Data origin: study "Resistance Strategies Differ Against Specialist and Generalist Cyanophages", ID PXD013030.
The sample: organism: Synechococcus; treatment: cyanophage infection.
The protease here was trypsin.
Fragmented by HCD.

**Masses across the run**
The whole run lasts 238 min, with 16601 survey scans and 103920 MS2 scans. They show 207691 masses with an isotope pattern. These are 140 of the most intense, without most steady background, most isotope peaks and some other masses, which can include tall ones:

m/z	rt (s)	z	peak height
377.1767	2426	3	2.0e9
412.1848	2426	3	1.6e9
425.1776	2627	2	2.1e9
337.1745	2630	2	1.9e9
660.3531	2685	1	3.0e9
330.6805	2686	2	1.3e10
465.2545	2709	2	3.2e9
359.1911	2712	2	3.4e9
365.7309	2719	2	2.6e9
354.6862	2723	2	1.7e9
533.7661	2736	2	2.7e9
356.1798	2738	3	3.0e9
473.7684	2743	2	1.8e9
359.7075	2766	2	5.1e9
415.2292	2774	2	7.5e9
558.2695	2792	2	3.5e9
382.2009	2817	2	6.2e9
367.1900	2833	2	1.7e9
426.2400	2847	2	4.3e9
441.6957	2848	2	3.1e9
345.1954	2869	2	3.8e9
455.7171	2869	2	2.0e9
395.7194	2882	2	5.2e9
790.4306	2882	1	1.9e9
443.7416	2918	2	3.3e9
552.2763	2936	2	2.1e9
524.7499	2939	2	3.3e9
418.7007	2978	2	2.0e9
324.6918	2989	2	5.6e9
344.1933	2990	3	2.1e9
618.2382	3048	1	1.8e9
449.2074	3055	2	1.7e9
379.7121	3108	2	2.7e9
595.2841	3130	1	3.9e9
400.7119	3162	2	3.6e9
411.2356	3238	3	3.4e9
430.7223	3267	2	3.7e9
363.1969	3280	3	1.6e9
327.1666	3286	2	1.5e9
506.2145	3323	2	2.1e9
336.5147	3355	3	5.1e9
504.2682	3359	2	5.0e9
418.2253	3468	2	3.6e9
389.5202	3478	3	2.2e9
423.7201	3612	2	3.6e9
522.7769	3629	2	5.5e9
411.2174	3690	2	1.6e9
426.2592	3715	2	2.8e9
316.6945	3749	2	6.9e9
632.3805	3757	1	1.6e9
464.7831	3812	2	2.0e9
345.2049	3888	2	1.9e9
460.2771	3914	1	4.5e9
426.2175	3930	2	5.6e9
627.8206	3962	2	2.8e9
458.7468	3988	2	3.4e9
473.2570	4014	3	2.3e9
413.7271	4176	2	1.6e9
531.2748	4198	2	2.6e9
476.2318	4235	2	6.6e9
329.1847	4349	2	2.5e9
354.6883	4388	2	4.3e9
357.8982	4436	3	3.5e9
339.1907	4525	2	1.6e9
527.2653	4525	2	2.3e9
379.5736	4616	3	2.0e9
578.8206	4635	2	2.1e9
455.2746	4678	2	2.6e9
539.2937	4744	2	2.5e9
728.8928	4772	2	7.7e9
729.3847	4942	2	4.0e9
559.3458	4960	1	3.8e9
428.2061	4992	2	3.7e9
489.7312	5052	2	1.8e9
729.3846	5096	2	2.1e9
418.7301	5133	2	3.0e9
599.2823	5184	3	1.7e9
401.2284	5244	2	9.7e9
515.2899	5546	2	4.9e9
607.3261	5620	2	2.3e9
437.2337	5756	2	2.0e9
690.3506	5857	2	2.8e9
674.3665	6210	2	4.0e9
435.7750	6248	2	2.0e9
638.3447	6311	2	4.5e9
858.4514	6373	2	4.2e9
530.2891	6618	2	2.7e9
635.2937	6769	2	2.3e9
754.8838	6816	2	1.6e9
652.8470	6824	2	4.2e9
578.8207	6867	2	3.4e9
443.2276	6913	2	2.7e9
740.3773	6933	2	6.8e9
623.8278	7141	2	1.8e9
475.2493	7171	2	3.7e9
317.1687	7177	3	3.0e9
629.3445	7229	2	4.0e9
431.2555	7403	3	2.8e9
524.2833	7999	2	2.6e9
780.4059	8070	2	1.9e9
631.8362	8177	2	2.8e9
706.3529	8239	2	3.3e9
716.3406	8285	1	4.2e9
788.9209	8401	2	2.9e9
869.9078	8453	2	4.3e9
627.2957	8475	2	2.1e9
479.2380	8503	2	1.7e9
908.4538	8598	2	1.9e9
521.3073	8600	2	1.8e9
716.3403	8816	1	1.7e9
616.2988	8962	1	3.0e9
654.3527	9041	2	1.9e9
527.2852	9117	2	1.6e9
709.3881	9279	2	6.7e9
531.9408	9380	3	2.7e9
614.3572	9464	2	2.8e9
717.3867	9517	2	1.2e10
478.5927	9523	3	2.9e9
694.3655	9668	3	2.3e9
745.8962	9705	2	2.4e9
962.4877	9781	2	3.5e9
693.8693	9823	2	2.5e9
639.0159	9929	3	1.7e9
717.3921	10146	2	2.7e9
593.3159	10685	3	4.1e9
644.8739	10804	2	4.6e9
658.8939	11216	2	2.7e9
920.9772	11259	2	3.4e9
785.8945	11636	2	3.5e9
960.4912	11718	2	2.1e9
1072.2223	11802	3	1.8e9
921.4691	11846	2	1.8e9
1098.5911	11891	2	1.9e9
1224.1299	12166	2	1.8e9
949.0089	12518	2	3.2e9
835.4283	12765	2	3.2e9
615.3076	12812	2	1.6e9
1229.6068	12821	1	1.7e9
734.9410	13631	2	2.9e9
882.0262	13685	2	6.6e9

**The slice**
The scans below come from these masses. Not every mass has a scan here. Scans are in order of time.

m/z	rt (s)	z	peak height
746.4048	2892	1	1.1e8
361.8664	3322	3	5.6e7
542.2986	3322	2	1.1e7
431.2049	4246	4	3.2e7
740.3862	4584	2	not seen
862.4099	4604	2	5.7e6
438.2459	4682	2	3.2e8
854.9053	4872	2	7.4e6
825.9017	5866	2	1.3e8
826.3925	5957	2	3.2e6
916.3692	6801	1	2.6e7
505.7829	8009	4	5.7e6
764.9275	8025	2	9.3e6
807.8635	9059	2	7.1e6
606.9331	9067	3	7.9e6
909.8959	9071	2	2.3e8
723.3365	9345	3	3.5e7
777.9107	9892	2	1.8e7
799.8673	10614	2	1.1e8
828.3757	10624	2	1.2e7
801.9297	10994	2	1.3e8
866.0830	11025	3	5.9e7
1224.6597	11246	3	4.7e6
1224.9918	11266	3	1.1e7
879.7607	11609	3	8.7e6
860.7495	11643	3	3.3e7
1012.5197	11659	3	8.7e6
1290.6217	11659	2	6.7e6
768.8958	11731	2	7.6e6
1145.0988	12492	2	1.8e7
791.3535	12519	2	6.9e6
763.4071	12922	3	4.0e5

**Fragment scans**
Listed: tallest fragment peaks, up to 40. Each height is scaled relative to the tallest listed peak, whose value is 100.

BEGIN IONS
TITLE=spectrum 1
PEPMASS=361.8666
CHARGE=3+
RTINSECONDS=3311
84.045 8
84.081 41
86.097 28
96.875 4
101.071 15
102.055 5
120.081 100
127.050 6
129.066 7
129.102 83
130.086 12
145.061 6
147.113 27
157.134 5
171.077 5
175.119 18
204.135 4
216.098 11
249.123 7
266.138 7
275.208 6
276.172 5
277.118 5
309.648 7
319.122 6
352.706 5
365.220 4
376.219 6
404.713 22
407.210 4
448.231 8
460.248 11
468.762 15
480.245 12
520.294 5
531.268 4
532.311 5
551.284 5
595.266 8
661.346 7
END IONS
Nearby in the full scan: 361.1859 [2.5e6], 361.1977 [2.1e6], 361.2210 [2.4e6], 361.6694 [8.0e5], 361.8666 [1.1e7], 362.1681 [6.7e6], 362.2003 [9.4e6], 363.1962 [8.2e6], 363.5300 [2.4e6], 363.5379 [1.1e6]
Possible sequences: {"FKFEQEKK": "very strong"}
Explained peaks:
147.113: y1
275.208: y2
532.311: y4
661.346: y5
404.713: y6 2+
468.762: y7 2+
276.172: b2
129.102: y1-H2O
130.086: y1-NH3
460.248: y7-NH3 2+
84.045: Imm-E-H2O
84.081: Imm-K-NH3
101.071: Imm-Q
102.055: Imm-E
120.081: Imm-F

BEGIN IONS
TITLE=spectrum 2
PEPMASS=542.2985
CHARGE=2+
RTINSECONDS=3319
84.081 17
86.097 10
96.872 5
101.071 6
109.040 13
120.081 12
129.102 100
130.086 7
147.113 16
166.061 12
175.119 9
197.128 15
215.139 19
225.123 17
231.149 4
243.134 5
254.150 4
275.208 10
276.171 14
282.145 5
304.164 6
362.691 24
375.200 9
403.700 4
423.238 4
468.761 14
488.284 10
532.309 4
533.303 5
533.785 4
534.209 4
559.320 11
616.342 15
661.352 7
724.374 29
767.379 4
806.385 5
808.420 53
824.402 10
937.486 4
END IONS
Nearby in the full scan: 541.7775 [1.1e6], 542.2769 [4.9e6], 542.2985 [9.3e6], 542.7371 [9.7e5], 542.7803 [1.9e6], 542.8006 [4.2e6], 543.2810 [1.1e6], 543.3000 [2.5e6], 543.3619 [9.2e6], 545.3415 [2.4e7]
The same neutral mass as scan 1, in a different charge state and at about the same time. The peaks in common include that scan's b2, y1, y2, y4, y5 and y7 2+.
Possible sequences: {"FKFEQEKK": "very strong"}
Explained peaks:
147.113: y1
275.208: y2
532.309: y4
661.352: y5
808.420: y6
468.761: y7 2+
276.171: b2
423.238: b3
937.486: b7
129.102: y1-H2O
130.086: y1-NH3
533.785: prec-NH3 2+
84.081: Imm-K-NH3
101.071: Imm-Q
120.081: Imm-F

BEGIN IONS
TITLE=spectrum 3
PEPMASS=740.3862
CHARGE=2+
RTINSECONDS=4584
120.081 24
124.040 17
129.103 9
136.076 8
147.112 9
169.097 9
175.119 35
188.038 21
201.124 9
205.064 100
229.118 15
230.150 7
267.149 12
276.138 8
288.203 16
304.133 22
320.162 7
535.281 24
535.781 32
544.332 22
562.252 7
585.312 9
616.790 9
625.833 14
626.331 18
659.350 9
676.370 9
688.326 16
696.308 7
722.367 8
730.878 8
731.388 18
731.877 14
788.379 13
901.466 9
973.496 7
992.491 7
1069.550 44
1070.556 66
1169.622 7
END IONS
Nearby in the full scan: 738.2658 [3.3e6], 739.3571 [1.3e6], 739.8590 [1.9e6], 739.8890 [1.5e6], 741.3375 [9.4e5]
Possible sequences: {"VEVTAYSAN(deam)NVRR": "weak", "VEVTAYSANNVRR selected as M+1": "very weak"}
Explained peaks, assuming the first:
175.119: y1
544.332: y4
659.350: y5
626.331: y11 2+
229.118: b2
201.124: a2
731.388: prec-H2O 2+
731.877: prec-NH3 2+
136.076: Imm-Y

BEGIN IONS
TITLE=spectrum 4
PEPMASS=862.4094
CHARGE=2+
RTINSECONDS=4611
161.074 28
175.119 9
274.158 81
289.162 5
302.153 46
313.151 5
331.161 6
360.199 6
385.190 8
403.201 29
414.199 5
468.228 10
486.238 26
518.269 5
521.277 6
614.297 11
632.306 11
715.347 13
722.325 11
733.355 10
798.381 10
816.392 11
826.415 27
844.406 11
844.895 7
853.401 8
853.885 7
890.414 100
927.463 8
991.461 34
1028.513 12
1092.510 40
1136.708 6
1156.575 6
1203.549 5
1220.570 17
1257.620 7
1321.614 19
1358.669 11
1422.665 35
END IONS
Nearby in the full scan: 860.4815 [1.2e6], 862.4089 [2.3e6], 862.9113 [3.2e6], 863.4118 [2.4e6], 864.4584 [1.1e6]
Possible sequences: {"(cam)-MLTTQTTPAGM(ox)SAANR": "weak", "M(cam)LTTQTTPAGM(ox)SAANR": "very weak"}
Explained peaks, assuming the first:
175.119: y1
289.162: y2
360.199: y3
518.269: y5
722.325: y7
890.414: y9
991.461: y10
1092.510: y11
1220.570: y12
1321.614: y13
1422.665: y14
302.153: b2
403.201: b3
632.306: b5
733.355: b6
826.415: y9-CH4SO
927.463: y10-CH4SO
1028.513: y11-CH4SO
1156.575: y12-CH4SO
1203.549: y12-NH3
1257.620: y13-CH4SO
1358.669: y14-CH4SO
385.190: b3-H2O
486.238: b4-H2O
614.297: b5-H2O
715.347: b6-H2O
816.392: b7-H2O
161.074: a1
274.158: a2
853.401: prec-H2O 2+
313.151: int. TTQ-H2O
331.161: int. TTQ

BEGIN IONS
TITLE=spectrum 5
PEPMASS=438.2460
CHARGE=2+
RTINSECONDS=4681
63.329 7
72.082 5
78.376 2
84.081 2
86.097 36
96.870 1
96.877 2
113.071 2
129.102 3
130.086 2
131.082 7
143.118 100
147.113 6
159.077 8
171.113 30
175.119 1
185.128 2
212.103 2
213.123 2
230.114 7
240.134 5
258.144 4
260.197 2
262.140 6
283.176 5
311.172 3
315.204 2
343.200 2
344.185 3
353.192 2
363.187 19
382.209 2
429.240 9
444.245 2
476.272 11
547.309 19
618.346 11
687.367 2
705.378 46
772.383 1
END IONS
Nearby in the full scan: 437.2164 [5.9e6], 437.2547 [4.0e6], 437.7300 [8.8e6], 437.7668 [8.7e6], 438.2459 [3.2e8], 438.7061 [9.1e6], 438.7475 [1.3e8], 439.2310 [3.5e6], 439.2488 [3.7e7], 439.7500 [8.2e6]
Possible sequences: {"GLSAAITDK": "very strong"}
Explained peaks:
147.113: y1
262.140: y2
363.187: y3
476.272: y4
547.309: y5
618.346: y6
705.378: y7
353.192: y7 2+
171.113: b2
258.144: b3
129.102: y1-H2O
130.086: y1-NH3
687.367: y7-H2O
344.185: y7-H2O 2+
240.134: b3-H2O
311.172: b4-H2O
382.209: b5-H2O
143.118: a2
429.240: prec-H2O 2+
131.082: int. SA-CO
159.077: int. SA
185.128: int. AI
212.103: int. SAA-H2O
230.114: int. SAA
343.200: int. LSAA
84.081: Imm-K-NH3
86.097: Imm-L/I

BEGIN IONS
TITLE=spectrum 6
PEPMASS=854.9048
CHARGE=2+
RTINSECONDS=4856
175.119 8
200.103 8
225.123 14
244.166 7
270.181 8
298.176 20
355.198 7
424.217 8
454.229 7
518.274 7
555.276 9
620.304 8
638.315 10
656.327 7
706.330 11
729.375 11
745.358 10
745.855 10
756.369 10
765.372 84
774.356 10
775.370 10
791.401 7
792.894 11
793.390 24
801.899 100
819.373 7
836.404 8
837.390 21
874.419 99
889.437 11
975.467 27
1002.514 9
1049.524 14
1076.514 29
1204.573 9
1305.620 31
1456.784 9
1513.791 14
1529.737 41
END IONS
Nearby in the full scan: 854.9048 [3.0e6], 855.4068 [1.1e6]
Possible sequences: {"(ac)-M(ox)LTTQTTPAGMSAANR": "very strong"}
Explained peaks:
175.119: y1
706.330: y7
874.419: y9
975.467: y10
1076.514: y11
1204.573: y12
1305.620: y13

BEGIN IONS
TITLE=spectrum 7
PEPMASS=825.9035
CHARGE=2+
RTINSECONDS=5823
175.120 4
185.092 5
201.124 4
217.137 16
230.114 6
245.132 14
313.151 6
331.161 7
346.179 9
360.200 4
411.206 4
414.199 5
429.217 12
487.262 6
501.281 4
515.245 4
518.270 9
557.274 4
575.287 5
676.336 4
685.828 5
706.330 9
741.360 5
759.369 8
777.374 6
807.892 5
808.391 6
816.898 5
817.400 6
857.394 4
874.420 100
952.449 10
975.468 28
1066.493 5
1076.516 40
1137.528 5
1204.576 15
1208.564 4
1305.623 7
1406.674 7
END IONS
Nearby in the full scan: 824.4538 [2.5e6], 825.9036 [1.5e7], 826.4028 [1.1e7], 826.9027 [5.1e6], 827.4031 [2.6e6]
Compared with scan 6, the neutral mass is about 58.00 Da lighter. Shared peaks include scan 6's y1, y7, y10, y11, y12 and y13.
Possible sequences: {"MLTTQTTPAGMSAANR": "very strong"}
Explained peaks:
175.120: y1
360.200: y3
518.270: y5
706.330: y7
975.468: y10
1076.516: y11
1204.576: y12
1305.623: y13
1406.674: y14
245.132: b2
346.179: b3
575.287: b5
676.336: b6
777.374: b7
429.217: b4-H2O
557.274: b5-H2O
759.369: b7-H2O
217.137: a2
816.898: prec-H2O 2+
230.114: int. TQ
313.151: int. TTQ-H2O
331.161: int. TTQ
817.400: prec-H2O 2+ iso1

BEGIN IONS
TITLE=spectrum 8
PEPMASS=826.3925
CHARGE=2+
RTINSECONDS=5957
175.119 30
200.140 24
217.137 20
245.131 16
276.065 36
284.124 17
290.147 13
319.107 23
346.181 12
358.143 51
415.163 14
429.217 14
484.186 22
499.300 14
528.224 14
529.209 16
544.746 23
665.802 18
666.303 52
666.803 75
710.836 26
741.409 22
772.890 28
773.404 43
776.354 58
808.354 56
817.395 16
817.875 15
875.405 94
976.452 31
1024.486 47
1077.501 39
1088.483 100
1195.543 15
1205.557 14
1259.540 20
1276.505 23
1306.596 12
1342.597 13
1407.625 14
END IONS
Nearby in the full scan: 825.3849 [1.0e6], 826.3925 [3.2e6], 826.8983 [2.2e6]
Compared with scan 7, the neutral mass is about 0.98 Da heavier. Shared peaks include scan 7's b2, b3 and y1. Moved by the same mass: scan 7's y10 to 976.452, y11 to 1077.501, y12 to 1205.557, y13 to 1306.596.
Possible sequences: {"MLTTQTTPAGMSAAN(deam)R": "strong"}
Explained peaks:
175.119: y1
290.147: y2
875.405: y9
976.452: y10
1077.501: y11
1205.557: y12
1306.596: y13
245.131: b2
346.181: b3
429.217: b4-H2O
217.137: a2
817.395: prec-H2O 2+
817.875: prec-NH3 2+

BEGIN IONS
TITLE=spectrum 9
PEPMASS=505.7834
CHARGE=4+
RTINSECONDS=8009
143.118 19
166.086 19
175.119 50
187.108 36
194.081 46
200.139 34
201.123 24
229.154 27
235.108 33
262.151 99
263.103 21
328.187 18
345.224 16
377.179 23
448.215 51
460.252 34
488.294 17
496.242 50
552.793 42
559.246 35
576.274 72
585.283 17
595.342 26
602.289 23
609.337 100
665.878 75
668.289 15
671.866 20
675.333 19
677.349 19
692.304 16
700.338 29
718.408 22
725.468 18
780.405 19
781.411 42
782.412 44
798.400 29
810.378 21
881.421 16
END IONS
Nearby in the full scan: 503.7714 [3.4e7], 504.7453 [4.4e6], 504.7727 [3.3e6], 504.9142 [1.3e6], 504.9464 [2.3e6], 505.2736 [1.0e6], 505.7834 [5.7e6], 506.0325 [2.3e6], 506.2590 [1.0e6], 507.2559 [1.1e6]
Possible sequences: {"DVLLHGSREPILIQADSR selected as M+1": "very strong"}
Explained peaks:
175.119: y1
262.151: y2
377.179: y3
448.215: y4
576.274: y5
328.187: b3
552.793: b10 2+
609.337: b11 2+
665.878: b12 2+
559.246: y5-NH3
781.411: y14-NH3 2+
187.108: a2

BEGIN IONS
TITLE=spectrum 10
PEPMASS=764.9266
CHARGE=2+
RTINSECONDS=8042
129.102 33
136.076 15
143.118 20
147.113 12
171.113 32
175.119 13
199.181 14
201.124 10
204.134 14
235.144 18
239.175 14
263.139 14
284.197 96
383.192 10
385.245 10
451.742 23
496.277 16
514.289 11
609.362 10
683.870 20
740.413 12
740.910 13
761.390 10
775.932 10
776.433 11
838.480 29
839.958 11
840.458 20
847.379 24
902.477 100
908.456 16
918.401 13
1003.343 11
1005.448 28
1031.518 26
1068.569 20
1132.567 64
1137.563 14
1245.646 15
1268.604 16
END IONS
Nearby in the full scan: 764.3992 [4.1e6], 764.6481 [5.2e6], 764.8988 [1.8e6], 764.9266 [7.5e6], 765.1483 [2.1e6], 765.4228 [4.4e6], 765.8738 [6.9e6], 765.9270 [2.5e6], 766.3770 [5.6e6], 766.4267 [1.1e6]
Possible sequences: {"GILITEPAM(ox)QQLAK": "strong"}
Explained peaks:
147.113: y1
902.477: y8
451.742: y8 2+
1031.518: y9
1132.567: y10
1245.646: y11
171.113: b2
284.197: b3
129.102: y1-H2O
201.124: y2-NH3
838.480: y8-CH4SO
1068.569: y10-CH4SO
609.362: b6-H2O
143.118: a2

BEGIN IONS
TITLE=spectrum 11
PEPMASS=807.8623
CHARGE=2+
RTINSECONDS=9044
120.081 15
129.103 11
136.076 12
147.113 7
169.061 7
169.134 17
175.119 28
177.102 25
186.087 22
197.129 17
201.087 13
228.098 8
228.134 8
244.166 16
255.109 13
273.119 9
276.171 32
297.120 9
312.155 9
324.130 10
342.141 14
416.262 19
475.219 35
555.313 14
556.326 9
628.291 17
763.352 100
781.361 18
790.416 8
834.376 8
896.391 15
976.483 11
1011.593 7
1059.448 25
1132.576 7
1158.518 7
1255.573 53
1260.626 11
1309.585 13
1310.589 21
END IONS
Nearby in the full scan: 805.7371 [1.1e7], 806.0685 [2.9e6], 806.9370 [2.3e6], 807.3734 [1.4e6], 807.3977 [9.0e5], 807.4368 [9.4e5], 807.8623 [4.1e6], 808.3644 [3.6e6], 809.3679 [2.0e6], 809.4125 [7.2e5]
Possible sequences: {"ANSSPVYDW(ox)FQER": "moderate"}
Explained peaks:
175.119: y1
781.361: y5
896.391: y6
1059.448: y7
1158.518: y8
1255.573: y9
628.291: y9 2+
186.087: b2
273.119: b3
763.352: y5-H2O
169.061: b2-NH3
255.109: b3-H2O
342.141: b4-H2O
169.134: int. PV-CO
197.129: int. PV
475.219: int. PVYD
120.081: Imm-F
136.076: Imm-Y

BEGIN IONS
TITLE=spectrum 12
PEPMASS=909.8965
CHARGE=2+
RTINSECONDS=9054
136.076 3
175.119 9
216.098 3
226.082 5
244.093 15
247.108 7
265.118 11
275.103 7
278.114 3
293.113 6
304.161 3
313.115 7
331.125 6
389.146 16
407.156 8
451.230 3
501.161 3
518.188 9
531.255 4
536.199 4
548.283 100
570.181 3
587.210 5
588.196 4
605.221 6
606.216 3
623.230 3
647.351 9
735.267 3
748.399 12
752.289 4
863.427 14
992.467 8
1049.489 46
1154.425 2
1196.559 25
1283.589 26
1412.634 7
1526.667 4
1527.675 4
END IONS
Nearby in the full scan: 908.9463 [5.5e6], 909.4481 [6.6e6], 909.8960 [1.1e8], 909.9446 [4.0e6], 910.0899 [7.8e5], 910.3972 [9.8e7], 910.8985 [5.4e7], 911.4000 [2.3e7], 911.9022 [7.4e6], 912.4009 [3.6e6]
Possible sequences: {"EYNESFGEDTVPFER": "very strong"}
Explained peaks:
175.119: y1
304.161: y2
451.230: y3
548.283: y4
647.351: y5
748.399: y6
863.427: y7
992.467: y8
1049.489: y9
1196.559: y10
1283.589: y11
1412.634: y12
1526.667: y13
293.113: b2
407.156: b3
536.199: b4
623.230: b5
531.255: y4-NH3
275.103: b2-H2O
389.146: b3-H2O
518.188: b4-H2O
605.221: b5-H2O
752.289: b6-H2O
1154.425: b10-H2O
265.118: a2
216.098: int. NE-CO
226.082: int. NE-H2O
244.093: int. NE
278.114: int. YN
313.115: int. NES-H2O
331.125: int. NES
136.076: Imm-Y
1527.675: y13 iso1

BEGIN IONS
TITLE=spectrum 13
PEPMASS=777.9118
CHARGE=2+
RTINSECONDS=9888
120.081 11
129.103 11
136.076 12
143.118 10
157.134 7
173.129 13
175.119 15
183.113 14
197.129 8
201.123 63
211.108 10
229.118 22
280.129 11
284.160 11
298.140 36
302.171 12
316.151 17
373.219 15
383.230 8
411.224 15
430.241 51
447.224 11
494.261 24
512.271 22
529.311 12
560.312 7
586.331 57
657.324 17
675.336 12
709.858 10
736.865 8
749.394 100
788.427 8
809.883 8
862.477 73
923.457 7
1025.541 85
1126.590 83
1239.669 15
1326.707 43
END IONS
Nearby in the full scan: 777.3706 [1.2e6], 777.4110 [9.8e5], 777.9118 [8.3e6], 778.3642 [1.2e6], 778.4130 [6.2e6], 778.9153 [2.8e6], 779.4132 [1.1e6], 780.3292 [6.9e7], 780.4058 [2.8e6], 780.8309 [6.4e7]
Possible sequences: {"EVSLTYIYGVGPTR": "very strong"}
Explained peaks:
175.119: y1
373.219: y3
430.241: y4
529.311: y5
586.331: y6
749.394: y7
862.477: y8
1025.541: y9
1126.590: y10
1239.669: y11
1326.707: y12
229.118: b2
316.151: b3
211.108: b2-H2O
298.140: b3-H2O
411.224: b4-H2O
512.271: b5-H2O
675.336: b6-H2O
788.427: b7-H2O
201.123: a2
284.160: int. SLT-H2O
302.171: int. SLT
136.076: Imm-Y

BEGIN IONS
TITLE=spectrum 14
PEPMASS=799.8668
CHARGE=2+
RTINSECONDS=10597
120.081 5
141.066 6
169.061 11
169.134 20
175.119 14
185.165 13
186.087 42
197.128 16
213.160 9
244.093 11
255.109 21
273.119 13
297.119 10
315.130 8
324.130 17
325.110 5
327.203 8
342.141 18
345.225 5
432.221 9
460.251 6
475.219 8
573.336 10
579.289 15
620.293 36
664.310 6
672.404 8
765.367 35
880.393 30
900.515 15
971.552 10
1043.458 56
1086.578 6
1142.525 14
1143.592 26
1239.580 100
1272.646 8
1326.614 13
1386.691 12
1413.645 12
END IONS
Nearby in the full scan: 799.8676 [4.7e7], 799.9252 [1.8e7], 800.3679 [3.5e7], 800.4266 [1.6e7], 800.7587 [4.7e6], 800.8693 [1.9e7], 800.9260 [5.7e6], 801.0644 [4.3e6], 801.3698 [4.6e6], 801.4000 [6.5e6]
Possible sequences: {"ANSSPVYDWFQER": "very strong"}
Explained peaks:
175.119: y1
432.221: y3
579.289: y4
765.367: y5
880.393: y6
1043.458: y7
1142.525: y8
1239.580: y9
620.293: y9 2+
1326.614: y10
1413.645: y11
186.087: b2
273.119: b3
169.061: b2-NH3
255.109: b3-H2O
342.141: b4-H2O
169.134: int. PV-CO
197.128: int. PV
475.219: int. PVYD
120.081: Imm-F

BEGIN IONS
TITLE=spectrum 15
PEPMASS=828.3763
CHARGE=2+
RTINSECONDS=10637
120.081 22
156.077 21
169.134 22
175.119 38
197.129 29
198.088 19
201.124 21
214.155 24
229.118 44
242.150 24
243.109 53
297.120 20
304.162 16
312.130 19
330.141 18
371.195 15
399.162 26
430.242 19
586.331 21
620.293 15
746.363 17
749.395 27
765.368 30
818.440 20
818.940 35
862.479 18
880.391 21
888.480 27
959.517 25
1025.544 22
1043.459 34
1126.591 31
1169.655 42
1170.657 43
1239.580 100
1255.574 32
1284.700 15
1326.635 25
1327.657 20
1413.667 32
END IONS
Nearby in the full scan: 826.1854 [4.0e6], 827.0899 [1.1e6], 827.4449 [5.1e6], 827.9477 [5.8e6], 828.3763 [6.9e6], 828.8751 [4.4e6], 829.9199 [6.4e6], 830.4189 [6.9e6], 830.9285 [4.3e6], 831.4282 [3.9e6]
Compared with scan 14, the neutral mass is about 57.02 Da heavier. Recurring here: scan 14's y1, y5, y6, y7, y9 and y9 2+. Moved by the same mass: that scan's b2 to 243.109, b3 to 330.141.
Possible sequences: {"(cam)-ANSSPVYDWFQER": "moderate"}
Explained peaks:
175.119: y1
304.162: y2
765.368: y5
880.391: y6
1043.459: y7
1239.580: y9
620.293: y9 2+
243.109: b2
330.141: b3
312.130: b3-H2O
399.162: b4-H2O
169.134: int. PV-CO
197.129: int. PV
371.195: int. SSPV
120.081: Imm-F

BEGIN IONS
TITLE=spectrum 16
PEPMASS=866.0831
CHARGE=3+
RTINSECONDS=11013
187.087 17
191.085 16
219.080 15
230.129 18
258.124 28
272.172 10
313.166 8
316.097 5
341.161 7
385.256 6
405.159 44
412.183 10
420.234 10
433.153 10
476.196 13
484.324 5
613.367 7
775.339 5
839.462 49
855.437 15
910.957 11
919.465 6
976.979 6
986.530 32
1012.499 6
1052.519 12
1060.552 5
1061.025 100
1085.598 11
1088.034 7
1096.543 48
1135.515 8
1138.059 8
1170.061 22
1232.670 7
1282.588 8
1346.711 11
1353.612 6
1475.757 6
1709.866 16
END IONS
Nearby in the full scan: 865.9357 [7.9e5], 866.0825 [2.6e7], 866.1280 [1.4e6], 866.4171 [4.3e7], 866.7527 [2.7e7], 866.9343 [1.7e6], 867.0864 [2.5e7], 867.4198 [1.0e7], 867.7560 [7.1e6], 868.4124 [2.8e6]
Possible sequences: {"AWM(ox)APADQPHENFVFPEEVLPR": "very strong"}
Explained peaks:
272.172: y2
385.256: y3
484.324: y4
613.367: y5
839.462: y7
420.234: y7 2+
986.530: y8
1085.598: y9
1232.670: y10
1346.711: y11
1475.757: y12
1709.866: y14
855.437: y14 2+
919.465: y15 2+
976.979: y16 2+
1012.499: y17 2+
1061.025: y18 2+
1096.543: y19 2+
1170.061: y20 2+
258.124: b2
405.159: b3
476.196: b4
910.957: y15-NH3 2+
1052.519: y18-NH3 2+
1088.034: y19-NH3 2+
1138.059: y20-CH4SO 2+
341.161: b3-CH4SO
230.129: a2
191.085: int. M(ox)A-CO
219.080: int. M(ox)A
412.183: int. PADQ

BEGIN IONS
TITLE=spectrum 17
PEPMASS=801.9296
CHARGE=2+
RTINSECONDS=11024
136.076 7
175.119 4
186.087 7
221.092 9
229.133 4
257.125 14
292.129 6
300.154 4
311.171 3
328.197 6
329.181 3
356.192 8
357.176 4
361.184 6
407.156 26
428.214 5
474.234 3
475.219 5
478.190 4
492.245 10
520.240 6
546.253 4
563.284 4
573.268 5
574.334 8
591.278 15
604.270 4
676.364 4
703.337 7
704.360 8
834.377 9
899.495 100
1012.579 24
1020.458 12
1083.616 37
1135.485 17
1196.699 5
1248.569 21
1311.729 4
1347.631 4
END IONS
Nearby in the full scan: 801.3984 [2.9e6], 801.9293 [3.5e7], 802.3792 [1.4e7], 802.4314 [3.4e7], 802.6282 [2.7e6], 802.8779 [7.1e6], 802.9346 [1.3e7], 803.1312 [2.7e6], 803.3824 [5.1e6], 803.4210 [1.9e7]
Possible sequences: {"YGADIALPLDQLSAR": "very strong"}
Explained peaks:
175.119: y1
574.334: y5
899.495: y8
1012.579: y9
1083.616: y10
1196.699: y11
1311.729: y12
221.092: b2
292.129: b3
407.156: b4
520.240: b5
591.278: b6
704.360: b7
229.133: y2-NH3
573.268: b6-H2O
492.245: a5
563.284: a6
676.364: a7
300.154: int. ADI
311.171: int. QLS-H2O
329.181: int. QLS
357.176: int. LDQ
136.076: Imm-Y

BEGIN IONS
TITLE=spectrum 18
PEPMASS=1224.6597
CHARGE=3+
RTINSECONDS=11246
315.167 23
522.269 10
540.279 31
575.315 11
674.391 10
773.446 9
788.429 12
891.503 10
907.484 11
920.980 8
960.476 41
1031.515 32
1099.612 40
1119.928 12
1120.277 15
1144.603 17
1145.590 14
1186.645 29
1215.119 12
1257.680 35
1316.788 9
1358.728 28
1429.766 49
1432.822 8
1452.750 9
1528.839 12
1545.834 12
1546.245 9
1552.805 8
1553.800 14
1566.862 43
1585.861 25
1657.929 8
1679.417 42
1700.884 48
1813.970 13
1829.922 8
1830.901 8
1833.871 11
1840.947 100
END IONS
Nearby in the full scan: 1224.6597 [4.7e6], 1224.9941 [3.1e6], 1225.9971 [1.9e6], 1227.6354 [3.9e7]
Possible sequences: {"SVQPGAPAAGAGLKPGDVITAIN(deam)GVATASPTQVVATVER": "strong"}
Explained peaks:
575.315: y5
674.391: y6
773.446: y7
1099.612: y10
1186.645: y11
1257.680: y12
1358.728: y13
1429.766: y14
1528.839: y15
1585.861: y16
1700.884: y17
1813.970: y18
907.484: y18 2+
1566.862: y33 2+
1679.417: y36 2+
315.167: b3
540.279: b6
522.269: b6-H2O

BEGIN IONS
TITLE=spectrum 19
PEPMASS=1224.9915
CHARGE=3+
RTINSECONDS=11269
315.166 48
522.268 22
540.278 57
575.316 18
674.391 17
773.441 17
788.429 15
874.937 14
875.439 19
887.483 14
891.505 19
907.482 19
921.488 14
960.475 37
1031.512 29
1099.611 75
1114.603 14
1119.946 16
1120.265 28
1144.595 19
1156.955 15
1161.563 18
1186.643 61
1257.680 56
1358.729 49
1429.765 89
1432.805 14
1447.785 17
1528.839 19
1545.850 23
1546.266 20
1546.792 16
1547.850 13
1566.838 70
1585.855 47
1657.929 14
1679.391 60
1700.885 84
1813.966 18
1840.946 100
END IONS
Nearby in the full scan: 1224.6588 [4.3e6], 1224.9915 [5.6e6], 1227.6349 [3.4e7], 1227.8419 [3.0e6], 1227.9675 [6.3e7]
Possible sequences: {"SVQPGAPAAGAGLKPGDVITAIN(deam)GVATASPTQVVATVER selected as M+1": "strong"}
Explained peaks:
575.316: y5
1099.611: y10
1186.643: y11
1257.680: y12
1358.729: y13
1429.765: y14
1528.839: y15
1585.855: y16
1700.885: y17
1813.966: y18
907.482: y18 2+
1566.838: y33 2+
1679.391: y36 2+
1119.946: y36 3+
315.166: b3
540.278: b6
522.268: b6-H2O
921.488: b21-NH3 2+

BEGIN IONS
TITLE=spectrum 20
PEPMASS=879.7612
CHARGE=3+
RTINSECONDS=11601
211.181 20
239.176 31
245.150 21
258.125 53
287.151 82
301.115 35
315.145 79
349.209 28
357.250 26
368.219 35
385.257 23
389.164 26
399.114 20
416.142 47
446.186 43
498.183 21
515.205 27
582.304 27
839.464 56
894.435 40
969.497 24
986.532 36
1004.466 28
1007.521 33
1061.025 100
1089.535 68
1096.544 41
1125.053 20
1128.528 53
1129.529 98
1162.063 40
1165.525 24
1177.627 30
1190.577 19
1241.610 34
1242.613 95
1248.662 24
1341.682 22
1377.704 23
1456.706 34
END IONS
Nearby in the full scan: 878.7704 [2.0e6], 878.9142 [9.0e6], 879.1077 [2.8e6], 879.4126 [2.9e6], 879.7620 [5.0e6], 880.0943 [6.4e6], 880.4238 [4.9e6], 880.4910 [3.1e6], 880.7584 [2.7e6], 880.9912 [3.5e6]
Possible sequences: {"(cam)-AWMAPADQPHENFVFPEEVLPR": "very weak"}
Explained peaks:
385.257: y3
839.464: y7
986.532: y8
1061.025: y18 2+
1096.544: y19 2+
1162.063: y20 2+
315.145: b2
446.186: b3
969.497: y8-NH3
287.151: a2
389.164: int. WMA

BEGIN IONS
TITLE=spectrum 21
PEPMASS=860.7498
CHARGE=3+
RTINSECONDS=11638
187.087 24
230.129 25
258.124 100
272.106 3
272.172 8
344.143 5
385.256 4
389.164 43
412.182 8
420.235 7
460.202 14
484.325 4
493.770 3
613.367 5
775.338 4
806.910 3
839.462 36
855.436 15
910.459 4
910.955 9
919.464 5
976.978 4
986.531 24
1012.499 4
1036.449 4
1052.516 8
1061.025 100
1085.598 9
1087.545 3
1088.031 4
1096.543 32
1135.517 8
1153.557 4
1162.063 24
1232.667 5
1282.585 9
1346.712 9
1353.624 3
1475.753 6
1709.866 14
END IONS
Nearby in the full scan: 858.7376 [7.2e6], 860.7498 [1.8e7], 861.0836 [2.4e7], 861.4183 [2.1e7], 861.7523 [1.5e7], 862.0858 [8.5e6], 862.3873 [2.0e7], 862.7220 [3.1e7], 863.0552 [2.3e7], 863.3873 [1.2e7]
Compared with scan 16, this peptide measures about 16.00 Da lighter. Recurring here: that scan's y12, y14, y14 2+, y15 2+, y16 2+, y17 2+, y18 2+ and y19 2+. Shifted by that mass, divided by the ion's charge: scan 16's b3 to 389.164, b4 to 460.202, y20 2+ to 1162.063.
Possible sequences: {"AWMAPADQPHENFVFPEEVLPR": "very strong"}
Explained peaks:
272.172: y2
385.256: y3
484.325: y4
613.367: y5
839.462: y7
420.235: y7 2+
986.531: y8
493.770: y8 2+
1085.598: y9
1232.667: y10
1346.712: y11
1475.753: y12
806.910: y13 2+
1709.866: y14
855.436: y14 2+
919.464: y15 2+
976.978: y16 2+
1012.499: y17 2+
1061.025: y18 2+
1096.543: y19 2+
1162.063: y20 2+
258.124: b2
389.164: b3
460.202: b4
910.459: y15-H2O 2+
910.955: y15-NH3 2+
1052.516: y18-NH3 2+
1087.545: y19-H2O 2+
1088.031: y19-NH3 2+
1153.557: y20-NH3 2+
230.129: a2
412.182: int. PADQ

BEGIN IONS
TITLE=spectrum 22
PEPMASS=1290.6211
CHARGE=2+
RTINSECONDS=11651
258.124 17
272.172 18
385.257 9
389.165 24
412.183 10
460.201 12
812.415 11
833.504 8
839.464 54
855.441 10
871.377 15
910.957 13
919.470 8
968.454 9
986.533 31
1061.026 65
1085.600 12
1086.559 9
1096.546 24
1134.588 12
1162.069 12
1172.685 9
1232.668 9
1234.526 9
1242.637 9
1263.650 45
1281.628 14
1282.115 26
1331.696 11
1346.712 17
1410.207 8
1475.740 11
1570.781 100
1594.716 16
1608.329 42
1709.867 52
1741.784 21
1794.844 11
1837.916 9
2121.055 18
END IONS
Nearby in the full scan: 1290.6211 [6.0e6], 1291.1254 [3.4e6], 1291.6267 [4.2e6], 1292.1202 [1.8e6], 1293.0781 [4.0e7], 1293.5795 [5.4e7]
Same neutral mass as scan 21, in a different charge state and at about the same time. The peaks in common include scan 21's y10, y11, y14, y14 2+, y15 2+, y18 2+, y19 2+ and y20 2+.
Possible sequences: {"AWMAPADQPHENFVFPEEVLPR": "very strong"}
Explained peaks:
272.172: y2
385.257: y3
839.464: y7
986.533: y8
1085.600: y9
1232.668: y10
1346.712: y11
1709.867: y14
855.441: y14 2+
1837.916: y15
919.470: y15 2+
2121.055: y18
1061.026: y18 2+
1096.546: y19 2+
1162.069: y20 2+
258.124: b2
389.165: b3
460.201: b4
871.377: b8
1234.526: b11
1594.716: b14
1741.784: b15
910.957: y15-NH3 2+
1281.628: prec-H2O 2+
1282.115: prec-NH3 2+
412.183: int. PADQ

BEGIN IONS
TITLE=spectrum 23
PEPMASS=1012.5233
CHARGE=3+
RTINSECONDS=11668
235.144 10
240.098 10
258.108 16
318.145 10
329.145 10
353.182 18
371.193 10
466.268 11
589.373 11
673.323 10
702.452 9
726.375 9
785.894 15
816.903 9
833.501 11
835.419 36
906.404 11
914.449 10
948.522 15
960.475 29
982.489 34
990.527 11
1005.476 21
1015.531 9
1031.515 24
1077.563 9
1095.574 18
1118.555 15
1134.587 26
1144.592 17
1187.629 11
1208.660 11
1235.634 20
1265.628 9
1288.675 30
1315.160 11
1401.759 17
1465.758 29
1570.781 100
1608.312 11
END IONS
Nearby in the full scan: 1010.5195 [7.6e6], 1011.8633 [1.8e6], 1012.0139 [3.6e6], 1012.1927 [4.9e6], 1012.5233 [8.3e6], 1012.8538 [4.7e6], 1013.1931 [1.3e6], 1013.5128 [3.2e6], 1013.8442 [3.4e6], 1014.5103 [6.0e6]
Possible sequences: {"KAMLEDM(ox)AVLTN(deam)GQLITEDAGLKLENAK selected as M+2": "weak"}
Explained peaks:
1187.629: y11
1288.675: y12
1401.759: y13
906.404: b8
1005.476: b9
1118.555: b10
816.903: b15 2+
990.527: prec-CH4SO 3+

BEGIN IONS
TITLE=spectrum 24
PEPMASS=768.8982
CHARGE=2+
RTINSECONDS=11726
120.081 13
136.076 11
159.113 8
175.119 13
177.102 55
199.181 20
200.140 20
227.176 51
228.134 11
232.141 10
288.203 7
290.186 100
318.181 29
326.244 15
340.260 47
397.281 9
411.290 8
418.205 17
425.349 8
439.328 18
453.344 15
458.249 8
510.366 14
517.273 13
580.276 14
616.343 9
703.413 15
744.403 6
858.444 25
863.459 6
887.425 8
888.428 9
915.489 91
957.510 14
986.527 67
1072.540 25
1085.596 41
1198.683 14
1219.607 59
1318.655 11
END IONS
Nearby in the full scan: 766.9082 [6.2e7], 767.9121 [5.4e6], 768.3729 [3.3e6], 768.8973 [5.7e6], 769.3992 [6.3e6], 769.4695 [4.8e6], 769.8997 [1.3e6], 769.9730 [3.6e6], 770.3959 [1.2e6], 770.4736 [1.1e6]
Possible sequences: {"(cam)-FLFDVNQVVGEGR": "moderate"}
Explained peaks:
175.119: y1
232.141: y2
418.205: y4
517.273: y5
616.343: y6
744.403: y7
858.444: y8
957.510: y9
1072.540: y10
1219.607: y11
318.181: b2
580.276: b4
177.102: a1
290.186: a2
200.140: int. QV-CO
228.134: int. QV
120.081: Imm-F

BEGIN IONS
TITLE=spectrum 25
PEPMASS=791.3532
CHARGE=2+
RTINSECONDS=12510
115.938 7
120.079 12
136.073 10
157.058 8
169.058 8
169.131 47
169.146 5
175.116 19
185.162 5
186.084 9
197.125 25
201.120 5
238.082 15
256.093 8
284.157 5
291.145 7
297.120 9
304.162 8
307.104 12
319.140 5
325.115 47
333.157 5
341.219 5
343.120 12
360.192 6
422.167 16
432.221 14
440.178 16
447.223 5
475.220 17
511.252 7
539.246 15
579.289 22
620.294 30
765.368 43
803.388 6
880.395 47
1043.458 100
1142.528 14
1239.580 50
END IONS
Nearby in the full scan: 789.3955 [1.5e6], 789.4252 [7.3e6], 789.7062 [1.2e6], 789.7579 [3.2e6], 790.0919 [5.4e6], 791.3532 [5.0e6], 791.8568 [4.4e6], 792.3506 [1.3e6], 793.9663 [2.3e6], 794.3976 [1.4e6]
Relative to scan 14, this peptide measures about 17.03 Da lighter. Shared peaks include scan 14's y3, y4, y5, y6, y7, y8, y9 and y9 2+. Shifted by that mass: scan 14's b3 to 256.093.
Possible sequences: {"AN(-nh3)SSPVYDWFQER": "moderate"}
Explained peaks:
304.162: y2
432.221: y3
579.289: y4
765.368: y5
880.395: y6
1043.458: y7
1142.528: y8
1239.580: y9
620.294: y9 2+
256.093: b3
440.178: b5
539.246: b6
238.082: b3-H2O
325.115: b4-H2O
422.167: b5-H2O
511.252: a6
360.192: int. PVY
447.223: int. SPVY
475.220: int. PVYD
120.079: Imm-F
136.073: Imm-Y

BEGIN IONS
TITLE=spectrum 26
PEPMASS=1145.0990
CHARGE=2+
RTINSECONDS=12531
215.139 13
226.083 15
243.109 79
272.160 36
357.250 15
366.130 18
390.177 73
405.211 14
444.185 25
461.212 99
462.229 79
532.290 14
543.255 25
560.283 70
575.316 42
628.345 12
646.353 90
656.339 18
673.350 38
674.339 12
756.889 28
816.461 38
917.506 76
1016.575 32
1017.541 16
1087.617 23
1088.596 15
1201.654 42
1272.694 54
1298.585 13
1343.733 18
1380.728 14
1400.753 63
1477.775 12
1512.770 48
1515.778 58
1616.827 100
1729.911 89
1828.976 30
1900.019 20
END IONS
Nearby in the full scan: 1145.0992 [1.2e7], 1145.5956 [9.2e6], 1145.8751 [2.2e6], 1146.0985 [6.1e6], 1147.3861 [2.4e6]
Possible sequences: {"NQFAVLTN(deam)GAANAVTGIALGGSNK": "very strong"}
Explained peaks:
405.211: y4
462.229: y5
575.316: y6
646.353: y7
816.461: y9
917.506: y10
1016.575: y11
1087.617: y12
1201.654: y13
1272.694: y14
1343.733: y15
1400.753: y16
1515.778: y17
1616.827: y18
1729.911: y19
1828.976: y20
1900.019: y21
243.109: b2
390.177: b3
461.212: b4
560.283: b5
628.345: y7-H2O
226.083: b2-NH3
444.185: b4-NH3
543.255: b5-NH3
656.339: b6-NH3
532.290: a5
215.139: int. LT
272.160: int. AVT

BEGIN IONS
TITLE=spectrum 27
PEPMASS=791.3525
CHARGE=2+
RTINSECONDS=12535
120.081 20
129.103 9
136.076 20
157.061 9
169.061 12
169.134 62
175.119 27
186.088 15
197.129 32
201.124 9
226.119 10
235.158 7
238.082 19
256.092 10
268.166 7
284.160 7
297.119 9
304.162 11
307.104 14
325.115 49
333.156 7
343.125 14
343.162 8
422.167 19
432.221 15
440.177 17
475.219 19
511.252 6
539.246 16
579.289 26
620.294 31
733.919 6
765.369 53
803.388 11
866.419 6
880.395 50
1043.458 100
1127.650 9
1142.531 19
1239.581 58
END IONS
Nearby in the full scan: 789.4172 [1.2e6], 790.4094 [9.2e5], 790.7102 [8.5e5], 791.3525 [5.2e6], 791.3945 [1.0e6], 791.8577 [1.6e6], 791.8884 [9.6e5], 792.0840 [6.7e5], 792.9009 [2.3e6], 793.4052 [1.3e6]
Compared with scan 14, this peptide measures about 17.03 Da lighter. Shared peaks include scan 14's y3, y4, y5, y6, y7, y8, y9 and y9 2+. Moved by the same mass: that scan's b2 to 169.061, b3 to 256.092.
Possible sequences: {"AN(-nh3)SSPVYDWFQER": "weak"}
Explained peaks:
175.119: y1
304.162: y2
432.221: y3
579.289: y4
765.369: y5
880.395: y6
1043.458: y7
1142.531: y8
1239.581: y9
620.294: y9 2+
169.061: b2
256.092: b3
343.125: b4
440.177: b5
539.246: b6
238.082: b3-H2O
325.115: b4-H2O
422.167: b5-H2O
511.252: a6
169.134: int. PV-CO
197.129: int. PV
284.160: int. SPV
475.219: int. PVYD
120.081: Imm-F
136.076: Imm-Y

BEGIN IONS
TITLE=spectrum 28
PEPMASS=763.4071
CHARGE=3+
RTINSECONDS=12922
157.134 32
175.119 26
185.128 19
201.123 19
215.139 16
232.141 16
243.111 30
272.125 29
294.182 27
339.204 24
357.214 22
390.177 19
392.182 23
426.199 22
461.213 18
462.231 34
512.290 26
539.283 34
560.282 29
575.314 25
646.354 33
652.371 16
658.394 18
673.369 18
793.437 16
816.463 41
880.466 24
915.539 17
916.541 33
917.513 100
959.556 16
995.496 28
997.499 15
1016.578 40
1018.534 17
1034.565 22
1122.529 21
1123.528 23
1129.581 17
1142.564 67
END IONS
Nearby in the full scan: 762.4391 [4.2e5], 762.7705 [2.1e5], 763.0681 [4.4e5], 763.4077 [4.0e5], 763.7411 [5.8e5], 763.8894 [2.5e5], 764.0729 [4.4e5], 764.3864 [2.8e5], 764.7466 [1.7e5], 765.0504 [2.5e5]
Relative to scan 26, the neutral mass is about 0.98 Da lighter. The peaks in common include scan 26's b4, b5, y5, y6, y7, y9, y10 and y11.
Possible sequences: {"NQFAVLTNGAANAVTGIALGGSNK": "strong"}
Explained peaks:
462.231: y5
575.314: y6
646.354: y7
816.463: y9
917.513: y10
1016.578: y11
243.111: b2
390.177: b3
461.213: b4
560.282: b5
673.369: b6

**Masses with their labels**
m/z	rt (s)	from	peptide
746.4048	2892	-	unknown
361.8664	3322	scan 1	FKFEQEKK
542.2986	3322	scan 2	FKFEQEKK
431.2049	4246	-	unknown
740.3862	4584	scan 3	VEVTAYSAN(deam)NVRR (only a guess)
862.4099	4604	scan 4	(cam)-MLTTQTTPAGM(ox)SAANR (uncertain)
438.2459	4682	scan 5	GLSAAITDK
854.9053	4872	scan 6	(ac)-M(ox)LTTQTTPAGMSAANR
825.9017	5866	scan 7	MLTTQTTPAGMSAANR
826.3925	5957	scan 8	MLTTQTTPAGMSAAN(deam)R
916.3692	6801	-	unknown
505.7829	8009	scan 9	DVLLHGSREPILIQADSR selected as M+1
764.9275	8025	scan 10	GILITEPAM(ox)QQLAK
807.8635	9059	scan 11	ANSSPVYDW(ox)FQER (uncertain)
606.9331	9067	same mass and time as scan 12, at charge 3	EYNESFGEDTVPFER
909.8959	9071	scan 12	EYNESFGEDTVPFER
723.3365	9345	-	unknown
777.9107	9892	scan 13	EVSLTYIYGVGPTR
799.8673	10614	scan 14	ANSSPVYDWFQER
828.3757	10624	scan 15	(cam)-ANSSPVYDWFQER (uncertain)
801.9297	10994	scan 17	YGADIALPLDQLSAR
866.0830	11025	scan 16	AWM(ox)APADQPHENFVFPEEVLPR
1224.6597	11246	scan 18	SVQPGAPAAGAGLKPGDVITAIN(deam)GVATASPTQVVATVER
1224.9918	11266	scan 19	SVQPGAPAAGAGLKPGDVITAIN(deam)GVATASPTQVVATVER selected as M+1
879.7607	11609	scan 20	(cam)-AWMAPADQPHENFVFPEEVLPR (only a guess)
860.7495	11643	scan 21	AWMAPADQPHENFVFPEEVLPR
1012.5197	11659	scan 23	KAMLEDM(ox)AVLTN(deam)GQLITEDAGLKLENAK selected as M+2 (uncertain)
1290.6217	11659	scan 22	AWMAPADQPHENFVFPEEVLPR
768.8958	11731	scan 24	(cam)-FLFDVNQVVGEGR (uncertain)
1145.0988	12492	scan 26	NQFAVLTN(deam)GAANAVTGIALGGSNK
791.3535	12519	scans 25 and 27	AN(-nh3)SSPVYDWFQER (uncertain)
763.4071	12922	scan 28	NQFAVLTNGAANAVTGIALGGSNK